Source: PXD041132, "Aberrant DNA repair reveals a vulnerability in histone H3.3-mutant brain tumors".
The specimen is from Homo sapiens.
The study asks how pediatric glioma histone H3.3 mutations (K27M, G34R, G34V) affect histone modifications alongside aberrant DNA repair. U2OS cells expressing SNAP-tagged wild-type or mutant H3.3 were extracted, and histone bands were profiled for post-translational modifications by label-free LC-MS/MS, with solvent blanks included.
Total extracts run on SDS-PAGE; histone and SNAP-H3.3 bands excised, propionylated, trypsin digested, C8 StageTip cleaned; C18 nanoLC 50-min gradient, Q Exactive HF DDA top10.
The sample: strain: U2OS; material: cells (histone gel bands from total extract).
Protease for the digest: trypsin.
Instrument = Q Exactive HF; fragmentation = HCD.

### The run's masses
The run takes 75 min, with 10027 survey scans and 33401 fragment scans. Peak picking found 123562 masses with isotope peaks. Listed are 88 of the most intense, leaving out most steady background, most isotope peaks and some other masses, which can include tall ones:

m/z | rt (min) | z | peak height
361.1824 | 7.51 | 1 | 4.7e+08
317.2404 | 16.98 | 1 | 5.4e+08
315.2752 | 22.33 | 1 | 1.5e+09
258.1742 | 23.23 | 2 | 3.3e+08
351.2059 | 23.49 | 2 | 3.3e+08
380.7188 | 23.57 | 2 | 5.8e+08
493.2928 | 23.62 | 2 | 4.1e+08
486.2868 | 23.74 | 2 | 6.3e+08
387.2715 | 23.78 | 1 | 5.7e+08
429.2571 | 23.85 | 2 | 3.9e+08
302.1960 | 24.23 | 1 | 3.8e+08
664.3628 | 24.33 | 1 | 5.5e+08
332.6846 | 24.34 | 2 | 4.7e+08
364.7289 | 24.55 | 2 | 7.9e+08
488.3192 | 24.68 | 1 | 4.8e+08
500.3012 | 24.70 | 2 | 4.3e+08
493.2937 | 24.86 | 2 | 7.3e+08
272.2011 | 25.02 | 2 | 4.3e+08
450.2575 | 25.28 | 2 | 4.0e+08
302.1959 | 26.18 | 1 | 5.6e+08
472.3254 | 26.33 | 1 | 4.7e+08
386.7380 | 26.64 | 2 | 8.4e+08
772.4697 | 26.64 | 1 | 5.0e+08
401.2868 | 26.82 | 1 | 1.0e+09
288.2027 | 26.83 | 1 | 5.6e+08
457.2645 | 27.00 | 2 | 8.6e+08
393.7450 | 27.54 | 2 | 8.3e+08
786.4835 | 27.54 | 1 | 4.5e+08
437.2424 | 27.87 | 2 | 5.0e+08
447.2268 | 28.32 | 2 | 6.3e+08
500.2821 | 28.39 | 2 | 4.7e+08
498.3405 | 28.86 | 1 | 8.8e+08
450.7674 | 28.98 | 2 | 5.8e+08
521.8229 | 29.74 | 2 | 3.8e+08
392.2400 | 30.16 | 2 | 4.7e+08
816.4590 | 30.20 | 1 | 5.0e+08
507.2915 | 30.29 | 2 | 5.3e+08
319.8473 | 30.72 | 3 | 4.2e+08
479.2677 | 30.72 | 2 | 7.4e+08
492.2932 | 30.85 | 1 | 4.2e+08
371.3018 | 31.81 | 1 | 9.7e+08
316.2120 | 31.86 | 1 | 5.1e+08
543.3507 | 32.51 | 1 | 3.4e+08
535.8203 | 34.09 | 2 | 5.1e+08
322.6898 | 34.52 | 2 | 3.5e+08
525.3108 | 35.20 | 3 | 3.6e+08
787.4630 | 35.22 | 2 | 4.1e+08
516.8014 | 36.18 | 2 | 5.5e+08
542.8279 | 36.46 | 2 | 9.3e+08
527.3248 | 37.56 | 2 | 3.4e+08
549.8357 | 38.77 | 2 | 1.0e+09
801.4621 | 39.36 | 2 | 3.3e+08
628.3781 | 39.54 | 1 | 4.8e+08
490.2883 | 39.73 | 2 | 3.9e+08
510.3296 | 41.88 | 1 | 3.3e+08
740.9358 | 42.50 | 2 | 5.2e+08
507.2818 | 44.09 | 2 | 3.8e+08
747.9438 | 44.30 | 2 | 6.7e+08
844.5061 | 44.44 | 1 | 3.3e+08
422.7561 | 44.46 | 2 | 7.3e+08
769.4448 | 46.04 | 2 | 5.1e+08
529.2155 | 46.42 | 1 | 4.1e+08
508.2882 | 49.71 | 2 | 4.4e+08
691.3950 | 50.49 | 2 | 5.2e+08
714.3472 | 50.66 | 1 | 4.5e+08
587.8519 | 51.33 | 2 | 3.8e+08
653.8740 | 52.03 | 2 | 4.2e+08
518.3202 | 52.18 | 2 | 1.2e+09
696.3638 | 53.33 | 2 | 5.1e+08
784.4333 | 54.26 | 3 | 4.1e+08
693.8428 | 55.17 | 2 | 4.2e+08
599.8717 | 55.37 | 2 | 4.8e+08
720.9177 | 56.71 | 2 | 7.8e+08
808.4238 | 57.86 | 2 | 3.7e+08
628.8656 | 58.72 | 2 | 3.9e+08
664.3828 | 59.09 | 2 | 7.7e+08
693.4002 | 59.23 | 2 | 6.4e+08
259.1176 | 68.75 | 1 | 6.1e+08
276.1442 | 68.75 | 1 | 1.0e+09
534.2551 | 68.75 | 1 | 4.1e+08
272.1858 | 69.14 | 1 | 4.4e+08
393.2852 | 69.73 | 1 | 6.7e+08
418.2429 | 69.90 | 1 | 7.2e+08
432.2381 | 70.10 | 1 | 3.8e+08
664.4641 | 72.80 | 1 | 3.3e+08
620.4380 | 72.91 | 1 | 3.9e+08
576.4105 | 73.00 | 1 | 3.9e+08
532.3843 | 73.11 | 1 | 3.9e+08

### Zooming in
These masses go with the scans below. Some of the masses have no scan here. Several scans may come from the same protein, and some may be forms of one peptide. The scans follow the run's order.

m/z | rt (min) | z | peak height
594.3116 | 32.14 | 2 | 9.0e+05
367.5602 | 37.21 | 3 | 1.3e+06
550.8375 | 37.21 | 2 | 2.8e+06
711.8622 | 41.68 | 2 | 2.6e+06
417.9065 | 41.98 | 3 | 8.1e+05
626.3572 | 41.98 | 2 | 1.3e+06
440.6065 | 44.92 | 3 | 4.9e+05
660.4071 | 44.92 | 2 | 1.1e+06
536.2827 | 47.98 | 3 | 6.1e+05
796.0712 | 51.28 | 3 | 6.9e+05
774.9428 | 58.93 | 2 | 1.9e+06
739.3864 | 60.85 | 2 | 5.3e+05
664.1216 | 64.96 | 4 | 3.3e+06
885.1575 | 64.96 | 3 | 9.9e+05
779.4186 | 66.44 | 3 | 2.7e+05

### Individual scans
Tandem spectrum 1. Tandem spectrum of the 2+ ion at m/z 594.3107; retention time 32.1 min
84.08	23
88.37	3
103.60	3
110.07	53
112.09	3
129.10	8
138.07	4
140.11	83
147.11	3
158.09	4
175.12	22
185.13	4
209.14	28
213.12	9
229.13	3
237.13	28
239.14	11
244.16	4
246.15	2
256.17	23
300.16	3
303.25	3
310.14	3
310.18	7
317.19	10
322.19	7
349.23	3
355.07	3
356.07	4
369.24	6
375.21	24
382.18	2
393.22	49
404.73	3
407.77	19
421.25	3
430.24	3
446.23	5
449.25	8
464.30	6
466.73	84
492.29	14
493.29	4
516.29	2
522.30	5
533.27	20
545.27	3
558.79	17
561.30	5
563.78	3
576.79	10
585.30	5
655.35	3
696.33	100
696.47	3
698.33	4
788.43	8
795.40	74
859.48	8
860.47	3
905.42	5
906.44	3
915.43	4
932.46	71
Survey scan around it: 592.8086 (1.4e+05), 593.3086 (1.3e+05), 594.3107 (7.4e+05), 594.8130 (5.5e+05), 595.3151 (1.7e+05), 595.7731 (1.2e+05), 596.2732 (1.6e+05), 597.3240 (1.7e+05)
Putative IDs:
1. AK[Propionyl]HVYSEAAR: high, 90%
Protein: N-acetylgalactosamine kinase (GALK2, Q01415)
Fragment annotation: 175.12: y1, 246.15: y2, 317.19: y3, 533.27: y5, 696.33: y6, 795.40: y7, 932.46: y8, 466.73: y8 2+, 558.79: y9 2+, 256.17: b2, 393.22: b3, 492.29: b4, 655.35: b5, 158.09: y1-NH3, 229.13: y2-NH3, 915.43: y8-NH3, 239.14: b2-NH3, 375.21: b3-H2O, 464.30: a4, 585.30: precursor-H2O 2+, 209.14: int HV-CO, 237.13: int HV, 322.19: int K[Propionyl]H, 421.25: int K[Propionyl]HV, 110.07: H immonium, 112.09: R-NH3 immonium

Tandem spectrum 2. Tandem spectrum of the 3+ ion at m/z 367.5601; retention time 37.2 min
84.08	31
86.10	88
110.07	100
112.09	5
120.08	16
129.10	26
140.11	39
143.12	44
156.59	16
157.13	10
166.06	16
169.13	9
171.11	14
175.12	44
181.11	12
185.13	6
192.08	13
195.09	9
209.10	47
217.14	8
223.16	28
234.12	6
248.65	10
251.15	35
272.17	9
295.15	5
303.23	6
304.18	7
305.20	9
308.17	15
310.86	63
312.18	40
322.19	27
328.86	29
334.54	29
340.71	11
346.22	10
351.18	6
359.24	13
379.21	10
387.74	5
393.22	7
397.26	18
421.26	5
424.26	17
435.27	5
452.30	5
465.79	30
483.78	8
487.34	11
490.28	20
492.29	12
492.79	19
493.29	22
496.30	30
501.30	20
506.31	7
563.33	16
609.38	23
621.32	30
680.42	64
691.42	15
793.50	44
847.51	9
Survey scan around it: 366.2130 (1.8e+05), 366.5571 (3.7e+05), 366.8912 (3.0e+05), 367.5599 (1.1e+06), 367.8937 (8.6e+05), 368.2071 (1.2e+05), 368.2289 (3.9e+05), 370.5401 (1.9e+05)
Putative IDs:
1. VAHLALK[Propionyl]HR: high, 90%
Protein: 26S proteasome non-ATPase regulatory subunit 4 (PSMD4, P55036) (or a close relative)
Fragment annotation: 175.12: y1, 312.18: y2, 156.59: y2 2+, 496.30: y3, 248.65: y3 2+, 609.38: y4, 305.20: y4 2+, 680.42: y5, 340.71: y5 2+, 793.50: y6, 397.26: y6 2+, 465.79: y7 2+, 310.86: y7 3+, 501.30: y8 2+, 334.54: y8 3+, 171.11: b2, 308.17: b3, 421.26: b4, 492.29: b5, 295.15: y2-NH3, 492.79: y8-NH3 2+, 143.12: a2, 157.13: int LA-CO, 181.11: int AH-CO, 185.13: int LA, 209.10: int AH, 223.16: int HL-CO, 251.15: int HL, 322.19: int K[Propionyl]H, 393.22: int AHLA, 435.27: int LK[Propionyl]H, 506.31: int ALK[Propionyl]H, 86.10: L/I immonium, 110.07: H immonium, 112.09: R-NH3 immonium, 493.29: y8-NH3 2+ 13C

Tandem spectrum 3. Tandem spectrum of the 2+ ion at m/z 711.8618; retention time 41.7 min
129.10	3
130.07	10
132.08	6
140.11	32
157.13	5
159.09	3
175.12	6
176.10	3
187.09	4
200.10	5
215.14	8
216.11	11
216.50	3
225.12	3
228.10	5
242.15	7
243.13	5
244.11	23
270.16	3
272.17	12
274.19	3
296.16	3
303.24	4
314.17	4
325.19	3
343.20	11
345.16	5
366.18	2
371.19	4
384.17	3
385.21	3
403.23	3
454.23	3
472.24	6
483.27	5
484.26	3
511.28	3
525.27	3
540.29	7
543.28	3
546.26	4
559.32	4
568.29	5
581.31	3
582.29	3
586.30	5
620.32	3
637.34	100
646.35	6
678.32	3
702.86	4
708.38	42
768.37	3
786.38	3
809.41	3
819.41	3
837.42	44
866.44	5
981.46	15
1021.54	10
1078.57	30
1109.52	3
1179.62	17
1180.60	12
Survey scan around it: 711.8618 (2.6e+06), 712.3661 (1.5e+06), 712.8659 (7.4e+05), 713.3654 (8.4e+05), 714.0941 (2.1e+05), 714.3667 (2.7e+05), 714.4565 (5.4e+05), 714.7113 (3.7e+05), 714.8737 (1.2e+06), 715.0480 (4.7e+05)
Putative IDs:
1. GWTGK[Propionyl]EAPGPNPR: high, 90%
Protein: MTOR-associated protein MEAK7 (MEAK7, Q6P9B6)
Fragment annotation: 175.12: y1, 272.17: y2, 483.27: y4, 540.29: y5, 637.34: y6, 708.38: y7, 837.42: y8, 1021.54: y9, 511.28: y9 2+, 1078.57: y10, 1179.62: y11, 244.11: b2, 345.16: b3, 586.30: b5, 786.38: b7, 620.32: y6-NH3, 819.41: y8-H2O, 581.31: y11-H2O 2+, 384.17: b4-H2O, 568.29: b5-H2O, 768.37: b7-H2O, 216.11: a2, 702.86: precursor-H2O 2+, 242.15: int GK[Propionyl], 296.16: int K[Propionyl]E-H2O, 314.17: int K[Propionyl]E, 325.19: int TGK[Propionyl]-H2O, 343.20: int TGK[Propionyl], 366.18: int PGPN, 371.19: int GK[Propionyl]E, 385.21: int K[Propionyl]EA, 472.24: int TGK[Propionyl]E, 159.09: W immonium

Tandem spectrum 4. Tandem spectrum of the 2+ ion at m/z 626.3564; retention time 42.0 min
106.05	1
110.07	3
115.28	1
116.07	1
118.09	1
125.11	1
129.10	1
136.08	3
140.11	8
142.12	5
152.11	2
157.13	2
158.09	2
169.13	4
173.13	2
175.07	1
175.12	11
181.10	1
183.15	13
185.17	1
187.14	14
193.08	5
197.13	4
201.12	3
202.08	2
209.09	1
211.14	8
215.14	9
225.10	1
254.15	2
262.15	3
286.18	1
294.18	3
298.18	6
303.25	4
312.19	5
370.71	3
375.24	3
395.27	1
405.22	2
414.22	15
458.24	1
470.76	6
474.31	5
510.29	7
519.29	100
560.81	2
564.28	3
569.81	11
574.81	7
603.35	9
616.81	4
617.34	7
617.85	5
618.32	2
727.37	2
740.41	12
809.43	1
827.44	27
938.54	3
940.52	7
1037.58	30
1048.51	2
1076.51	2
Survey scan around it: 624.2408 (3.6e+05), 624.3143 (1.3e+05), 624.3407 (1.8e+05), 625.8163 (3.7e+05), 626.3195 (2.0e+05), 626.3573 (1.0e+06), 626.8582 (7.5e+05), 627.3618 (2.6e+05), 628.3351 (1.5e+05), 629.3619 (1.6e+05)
Putative IDs:
1. LTPLSHEVISR: very high, 99%
Protein: Eukaryotic translation initiation factor 2 subunit 3 (EIF2S3, P41091) (or a close relative)
Fragment annotation: 175.12: y1, 262.15: y2, 375.24: y3, 474.31: y4, 603.35: y5, 740.41: y6, 370.71: y6 2+, 827.44: y7, 414.22: y7 2+, 940.52: y8, 470.76: y8 2+, 1037.58: y9, 519.29: y9 2+, 569.81: y10 2+, 215.14: b2, 312.19: b3, 158.09: y1-NH3, 809.43: y7-H2O, 405.22: y7-H2O 2+, 510.29: y9-H2O 2+, 560.81: y10-H2O 2+, 197.13: b2-H2O, 294.18: b3-H2O, 187.14: a2, 617.85: precursor-NH3 2+, 173.13: int LS-CO, 183.15: int PL-CO, 201.12: int LS, 211.14: int PL, 225.10: int SH, 298.18: int PLS, 564.28: int PLSHE, 110.07: H immonium

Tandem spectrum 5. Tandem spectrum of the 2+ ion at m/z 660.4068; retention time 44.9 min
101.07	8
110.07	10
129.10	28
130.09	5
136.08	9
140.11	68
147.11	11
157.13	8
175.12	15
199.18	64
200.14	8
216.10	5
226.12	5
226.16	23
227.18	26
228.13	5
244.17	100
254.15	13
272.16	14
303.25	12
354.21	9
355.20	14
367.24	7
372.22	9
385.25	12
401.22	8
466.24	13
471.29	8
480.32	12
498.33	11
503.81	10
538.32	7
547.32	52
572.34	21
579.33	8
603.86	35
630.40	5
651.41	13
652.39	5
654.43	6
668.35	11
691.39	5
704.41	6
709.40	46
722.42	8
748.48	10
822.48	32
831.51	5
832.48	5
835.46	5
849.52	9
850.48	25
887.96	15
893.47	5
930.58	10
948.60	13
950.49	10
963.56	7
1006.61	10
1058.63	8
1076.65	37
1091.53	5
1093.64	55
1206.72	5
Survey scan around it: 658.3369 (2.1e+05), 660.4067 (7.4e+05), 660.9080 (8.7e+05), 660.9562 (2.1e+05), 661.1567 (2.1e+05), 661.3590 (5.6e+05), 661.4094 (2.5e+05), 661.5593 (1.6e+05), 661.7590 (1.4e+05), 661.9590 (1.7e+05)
Putative IDs:
1. ILSK[Propionyl]LHTVQPK: high, 90%
Protein: 26S proteasome non-ATPase regulatory subunit 4 (PSMD4, P55036) (or a close relative)
Fragment annotation: 147.11: y1, 244.17: y2, 372.22: y3, 471.29: y4, 572.34: y5, 709.40: y6, 355.20: y6 2+, 822.48: y7, 1006.61: y8, 503.81: y8 2+, 1093.64: y9, 547.32: y9 2+, 1206.72: y10, 603.86: y10 2+, 227.18: b2, 498.33: b4, 748.48: b6, 849.52: b7, 948.60: b8, 1076.65: b9, 129.10: y1-H2O, 130.09: y1-NH3, 226.16: y2-H2O, 354.21: y3-H2O, 691.39: y6-H2O, 538.32: y9-H2O 2+, 480.32: b4-H2O, 831.51: b7-H2O, 832.48: b7-NH3, 930.58: b8-H2O, 1058.63: b9-H2O, 199.18: a2, 651.41: precursor-H2O 2+, 200.14: int VQ-CO, 226.12: int QP, 228.13: int VQ, 254.15: int SK[Propionyl]-H2O, 272.16: int SK[Propionyl], 367.24: int LSK[Propionyl]-H2O, 385.25: int LSK[Propionyl], 466.24: int HTVQ, 101.07: Q immonium, 110.07: H immonium

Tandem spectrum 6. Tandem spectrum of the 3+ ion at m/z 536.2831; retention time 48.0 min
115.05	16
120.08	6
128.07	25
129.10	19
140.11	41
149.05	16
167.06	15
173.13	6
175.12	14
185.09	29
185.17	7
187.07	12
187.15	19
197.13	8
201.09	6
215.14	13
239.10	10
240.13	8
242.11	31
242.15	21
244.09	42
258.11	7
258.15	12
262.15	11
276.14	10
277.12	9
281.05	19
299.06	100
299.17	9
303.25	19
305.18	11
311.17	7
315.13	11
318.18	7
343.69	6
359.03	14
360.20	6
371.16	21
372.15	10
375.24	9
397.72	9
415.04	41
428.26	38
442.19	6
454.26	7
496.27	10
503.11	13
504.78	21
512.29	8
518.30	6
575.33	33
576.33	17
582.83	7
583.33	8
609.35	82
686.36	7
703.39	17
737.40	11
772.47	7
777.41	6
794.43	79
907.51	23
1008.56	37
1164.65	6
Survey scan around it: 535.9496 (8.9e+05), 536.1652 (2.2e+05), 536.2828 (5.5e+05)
Putative IDs:
1. AGGE[Carbamidomethyl]AGVTLGQPHLSR: moderate, 65%
2. something unlisted: very low, 35%
Protein: Eukaryotic translation initiation factor 2 subunit 3 (EIF2S3, P41091) (or a close relative), if the peptide is right
Fragment annotation: 175.12: y1, 262.15: y2, 375.24: y3, 512.29: y4, 609.35: y5, 305.18: y5 2+, 737.40: y6, 794.43: y7, 397.72: y7 2+, 907.51: y8, 454.26: y8 2+, 1008.56: y9, 504.78: y9 2+, 1164.65: y11, 582.83: y11 2+, 372.15: b4, 360.20: y6-H2O 2+, 777.41: y7-NH3, 496.27: y9-NH3 2+, 240.13: int GVT-H2O, 258.15: int GVT, 299.17: int LGQ, 315.13: int GE[Carbamidomethyl]A, 583.33: y11 2+ 13C

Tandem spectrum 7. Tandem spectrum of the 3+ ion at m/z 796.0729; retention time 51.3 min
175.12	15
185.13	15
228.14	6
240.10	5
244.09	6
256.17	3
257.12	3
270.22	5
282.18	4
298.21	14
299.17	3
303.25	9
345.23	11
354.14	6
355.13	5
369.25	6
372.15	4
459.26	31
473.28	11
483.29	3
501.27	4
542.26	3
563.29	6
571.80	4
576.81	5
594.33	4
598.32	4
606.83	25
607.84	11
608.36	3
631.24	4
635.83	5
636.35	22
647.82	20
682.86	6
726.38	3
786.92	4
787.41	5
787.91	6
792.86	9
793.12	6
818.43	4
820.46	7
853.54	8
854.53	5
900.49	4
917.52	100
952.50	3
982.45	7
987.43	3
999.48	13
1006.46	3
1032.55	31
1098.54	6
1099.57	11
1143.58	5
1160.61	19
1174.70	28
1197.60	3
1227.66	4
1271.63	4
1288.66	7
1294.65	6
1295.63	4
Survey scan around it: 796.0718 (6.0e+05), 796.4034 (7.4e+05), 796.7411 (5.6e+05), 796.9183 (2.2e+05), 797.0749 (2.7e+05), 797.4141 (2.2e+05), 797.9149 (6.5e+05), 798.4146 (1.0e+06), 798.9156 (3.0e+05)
Putative IDs:
1. ALLANQDSGEVQQDPK[Propionyl]YQGLR: high, 90%
Protein: Serine--tRNA ligase, mitochondrial (SARS2, Q9NP81)
Fragment annotation: 175.12: y1, 345.23: y3, 473.28: y4, 636.35: y5, 820.46: y6, 917.52: y7, 459.26: y7 2+, 1032.55: y8, 1160.61: y9, 1288.66: y10, 787.41: y13 2+, 185.13: b2, 298.21: b3, 369.25: b4, 483.29: b5, 726.38: b7, 999.48: b10, 1098.54: b11, 900.49: y7-NH3, 1143.58: y9-NH3, 571.80: y9-H2O 2+, 1271.63: y10-NH3, 635.83: y10-H2O 2+, 594.33: b6-NH3, 982.45: b10-NH3, 270.22: a3, 228.14: int VQ, 244.09: int QD, 257.12: int QQ, 282.18: int PK[Propionyl], 299.17: int LAN, 372.15: int QQD, 787.91: y13 2+ 13C

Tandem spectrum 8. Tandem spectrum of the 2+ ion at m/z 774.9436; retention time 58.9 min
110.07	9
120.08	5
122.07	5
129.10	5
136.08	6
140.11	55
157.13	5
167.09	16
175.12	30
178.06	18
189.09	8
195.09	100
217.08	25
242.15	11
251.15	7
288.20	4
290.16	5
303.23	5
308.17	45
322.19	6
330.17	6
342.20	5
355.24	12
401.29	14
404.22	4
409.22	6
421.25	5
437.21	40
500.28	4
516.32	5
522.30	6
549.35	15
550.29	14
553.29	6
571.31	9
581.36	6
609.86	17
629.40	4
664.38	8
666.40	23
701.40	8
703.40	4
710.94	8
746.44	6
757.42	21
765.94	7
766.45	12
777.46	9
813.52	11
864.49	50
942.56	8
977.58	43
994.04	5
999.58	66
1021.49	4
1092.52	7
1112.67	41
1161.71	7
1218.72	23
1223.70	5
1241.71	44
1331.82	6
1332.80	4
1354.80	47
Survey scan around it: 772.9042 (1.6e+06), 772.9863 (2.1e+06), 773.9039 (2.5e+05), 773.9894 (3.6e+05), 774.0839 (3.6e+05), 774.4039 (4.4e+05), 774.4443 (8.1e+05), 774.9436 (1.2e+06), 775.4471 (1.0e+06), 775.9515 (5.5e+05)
Putative IDs:
1. GHLEIGEK[Propionyl]LDIIR: high, 90%
Protein: Serine--tRNA ligase, mitochondrial (SARS2, Q9NP81)
Fragment annotation: 175.12: y1, 288.20: y2, 401.29: y3, 516.32: y4, 629.40: y5, 813.52: y6, 942.56: y7, 999.58: y8, 1112.67: y9, 1241.71: y10, 1354.80: y11, 746.44: y12 2+, 195.09: b2, 308.17: b3, 437.21: b4, 1223.70: y10-H2O, 290.16: b3-H2O, 167.09: a2, 409.22: a4, 765.94: precursor-H2O 2+, 251.15: int HL, 342.20: int LDI, 110.07: H immonium

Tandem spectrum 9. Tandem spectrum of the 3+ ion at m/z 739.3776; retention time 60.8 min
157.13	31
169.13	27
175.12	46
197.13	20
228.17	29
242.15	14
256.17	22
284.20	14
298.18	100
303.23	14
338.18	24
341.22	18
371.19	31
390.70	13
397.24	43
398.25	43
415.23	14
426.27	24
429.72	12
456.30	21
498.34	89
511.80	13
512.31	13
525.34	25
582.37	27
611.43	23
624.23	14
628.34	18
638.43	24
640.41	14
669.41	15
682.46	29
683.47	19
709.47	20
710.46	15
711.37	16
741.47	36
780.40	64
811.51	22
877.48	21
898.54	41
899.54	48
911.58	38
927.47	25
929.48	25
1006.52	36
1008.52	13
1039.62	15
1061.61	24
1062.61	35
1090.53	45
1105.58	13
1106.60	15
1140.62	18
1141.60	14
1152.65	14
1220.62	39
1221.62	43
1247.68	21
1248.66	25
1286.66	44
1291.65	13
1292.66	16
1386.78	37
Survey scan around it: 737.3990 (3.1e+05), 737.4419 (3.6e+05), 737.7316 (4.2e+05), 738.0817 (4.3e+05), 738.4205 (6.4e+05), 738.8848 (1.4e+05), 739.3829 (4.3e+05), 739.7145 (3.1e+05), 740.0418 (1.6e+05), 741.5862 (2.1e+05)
Putative IDs:
1. NK[Propionyl]ESPVFAPVYFPEELHR selected as M+1: low, 40%
2. something unlisted: low, 60%
Protein: Heme oxygenase 1 (HMOX1, P09601), if the peptide is right
Fragment annotation: 175.12: y1, 780.40: y6, 390.70: y6 2+, 927.47: y7, 1090.53: y8, 1286.66: y10, 711.37: b6, 429.72: b7 2+, 929.48: b8, 1008.52: b9-H2O

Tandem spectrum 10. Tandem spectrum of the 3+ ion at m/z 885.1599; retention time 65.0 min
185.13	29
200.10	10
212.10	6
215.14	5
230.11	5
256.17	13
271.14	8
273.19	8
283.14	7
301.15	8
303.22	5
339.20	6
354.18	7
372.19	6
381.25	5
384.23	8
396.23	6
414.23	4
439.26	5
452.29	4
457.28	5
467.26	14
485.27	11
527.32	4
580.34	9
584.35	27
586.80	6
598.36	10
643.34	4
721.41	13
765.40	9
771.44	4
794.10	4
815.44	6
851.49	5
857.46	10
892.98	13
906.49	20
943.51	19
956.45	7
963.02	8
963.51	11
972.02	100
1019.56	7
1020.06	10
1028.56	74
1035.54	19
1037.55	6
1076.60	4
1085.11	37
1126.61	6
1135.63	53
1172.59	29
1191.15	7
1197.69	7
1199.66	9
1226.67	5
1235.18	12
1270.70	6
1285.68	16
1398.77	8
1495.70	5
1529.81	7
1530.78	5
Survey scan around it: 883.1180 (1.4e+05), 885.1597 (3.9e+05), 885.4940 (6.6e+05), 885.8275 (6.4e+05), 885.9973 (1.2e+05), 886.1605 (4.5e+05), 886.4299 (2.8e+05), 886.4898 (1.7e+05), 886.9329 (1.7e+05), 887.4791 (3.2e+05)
Putative IDs:
1. IAAQTLLGTAK[Propionyl]MLLHEGQHPAQLR: high, 90%
Protein: Pyrroline-5-carboxylate reductase 3 (PYCR3, Q53H96)
Fragment annotation: 584.35: y5, 721.41: y6, 906.49: y8, 1035.54: y9, 1172.59: y10, 586.80: y10 2+, 1285.68: y11, 643.34: y11 2+, 1398.77: y12, 1529.81: y13, 765.40: y13 2+, 857.46: y14 2+, 892.98: y15 2+, 943.51: y16 2+, 972.02: y17 2+, 1028.56: y18 2+, 1085.11: y19 2+, 1135.63: y20 2+, 1199.66: y21 2+, 1235.18: y22 2+, 1270.70: y23 2+, 185.13: b2, 256.17: b3, 384.23: b4, 485.27: b5, 598.36: b6, 963.02: y17-H2O 2+, 963.51: y17-NH3 2+, 1019.56: y18-H2O 2+, 1076.60: y19-NH3 2+, 1191.15: y21-NH3 2+, 1226.67: y22-NH3 2+, 467.26: b5-H2O, 580.34: b6-H2O, 457.28: a5, 200.10: int AQ, 212.10: int QT-H2O, 215.14: int TL, 230.11: int QT, 271.14: int AAQ, 283.14: int AQT-H2O, 301.15: int AQT, 372.19: int AAQT, 414.23: int AQTL, 1020.06: y18-H2O 2+ 13C

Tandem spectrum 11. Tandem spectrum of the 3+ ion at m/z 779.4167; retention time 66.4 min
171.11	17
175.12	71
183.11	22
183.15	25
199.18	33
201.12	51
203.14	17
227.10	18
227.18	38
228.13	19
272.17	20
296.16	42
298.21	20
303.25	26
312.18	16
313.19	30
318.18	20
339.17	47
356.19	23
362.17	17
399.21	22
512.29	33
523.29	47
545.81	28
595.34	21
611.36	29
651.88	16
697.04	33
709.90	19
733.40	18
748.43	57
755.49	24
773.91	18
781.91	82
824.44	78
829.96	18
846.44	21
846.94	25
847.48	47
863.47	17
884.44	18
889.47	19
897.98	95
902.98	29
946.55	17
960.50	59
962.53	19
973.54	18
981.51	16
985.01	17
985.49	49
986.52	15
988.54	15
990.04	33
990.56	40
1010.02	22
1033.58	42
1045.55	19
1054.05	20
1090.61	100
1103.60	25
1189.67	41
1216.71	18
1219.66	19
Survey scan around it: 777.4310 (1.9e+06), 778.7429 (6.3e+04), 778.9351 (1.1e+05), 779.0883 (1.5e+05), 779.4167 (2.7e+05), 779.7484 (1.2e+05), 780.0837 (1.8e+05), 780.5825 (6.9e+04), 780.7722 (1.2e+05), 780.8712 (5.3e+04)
Putative IDs:
1. EVQK[Propionyl]FTEDLVGSVVHVLSHR selected as M+1: high, 90%
Protein: MTOR-associated protein MEAK7 (MEAK7, Q6P9B6)
Fragment annotation: 175.12: y1, 312.18: y2, 399.21: y3, 512.29: y4, 611.36: y5, 748.43: y6, 847.48: y7, 946.55: y8, 1033.58: y9, 1090.61: y10, 545.81: y10 2+, 1189.67: y11, 595.34: y11 2+, 651.88: y12 2+, 773.91: y14 2+, 824.44: y15 2+, 897.98: y16 2+, 990.04: y17 2+, 1103.60: y19 2+, 889.47: y16-NH3 2+, 981.51: y17-NH3 2+, 1045.55: y18-NH3 2+, 339.17: b3-H2O, 523.29: b4-H2O, 960.50: b17-NH3 2+, 201.12: a2, 228.13: int VQ, 313.19: int QK[Propionyl]

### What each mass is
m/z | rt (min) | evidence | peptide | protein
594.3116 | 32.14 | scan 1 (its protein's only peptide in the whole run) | AK[Propionyl]HVYSEAAR | GALK2 (rests on one peptide)
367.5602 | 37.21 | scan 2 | VAHLALK[Propionyl]HR | PSMD4 (or a close relative)
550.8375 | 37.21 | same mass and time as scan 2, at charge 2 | VAHLALK[Propionyl]HR | PSMD4 (or a close relative)
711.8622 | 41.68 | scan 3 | GWTGK[Propionyl]EAPGPNPR | MEAK7
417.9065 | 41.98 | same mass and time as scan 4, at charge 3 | LTPLSHEVISR | EIF2S3 (or a close relative)
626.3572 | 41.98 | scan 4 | LTPLSHEVISR | EIF2S3 (or a close relative)
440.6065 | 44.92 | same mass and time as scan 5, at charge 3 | ILSK[Propionyl]LHTVQPK | PSMD4 (or a close relative)
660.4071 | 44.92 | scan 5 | ILSK[Propionyl]LHTVQPK | PSMD4 (or a close relative)
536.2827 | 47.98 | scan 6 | AGGE[Carbamidomethyl]AGVTLGQPHLSR (uncertain) | EIF2S3 (or a close relative), if the peptide is right
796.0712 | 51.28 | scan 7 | ALLANQDSGEVQQDPK[Propionyl]YQGLR | SARS2
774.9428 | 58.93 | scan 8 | GHLEIGEK[Propionyl]LDIIR | SARS2
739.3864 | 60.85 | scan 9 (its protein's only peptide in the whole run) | NK[Propionyl]ESPVFAPVYFPEELHR selected as M+1 (only a guess) | HMOX1, if the peptide is right (rests on one peptide)
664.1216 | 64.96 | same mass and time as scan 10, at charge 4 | IAAQTLLGTAK[Propionyl]MLLHEGQHPAQLR | PYCR3
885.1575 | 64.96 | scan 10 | IAAQTLLGTAK[Propionyl]MLLHEGQHPAQLR | PYCR3
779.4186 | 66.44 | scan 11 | EVQK[Propionyl]FTEDLVGSVVHVLSHR selected as M+1 | MEAK7

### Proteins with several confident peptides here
- Scans 2 and 5: 2 peptides of 26S proteasome non-ATPase regulatory subunit 4 (PSMD4, P55036). These scans cover residues 71-81 and 92-100 of its 377 residues. Each could also come from a close relative.
- Scans 3 and 11: 2 peptides of MTOR-associated protein MEAK7 (MEAK7, Q6P9B6). These scans cover residues 125-144 and 149-161 of its 456 residues.
- Scans 7 and 8: 2 peptides of Serine--tRNA ligase, mitochondrial (SARS2, Q9NP81). These scans cover residues 119-139 and 204-216 of its 518 residues.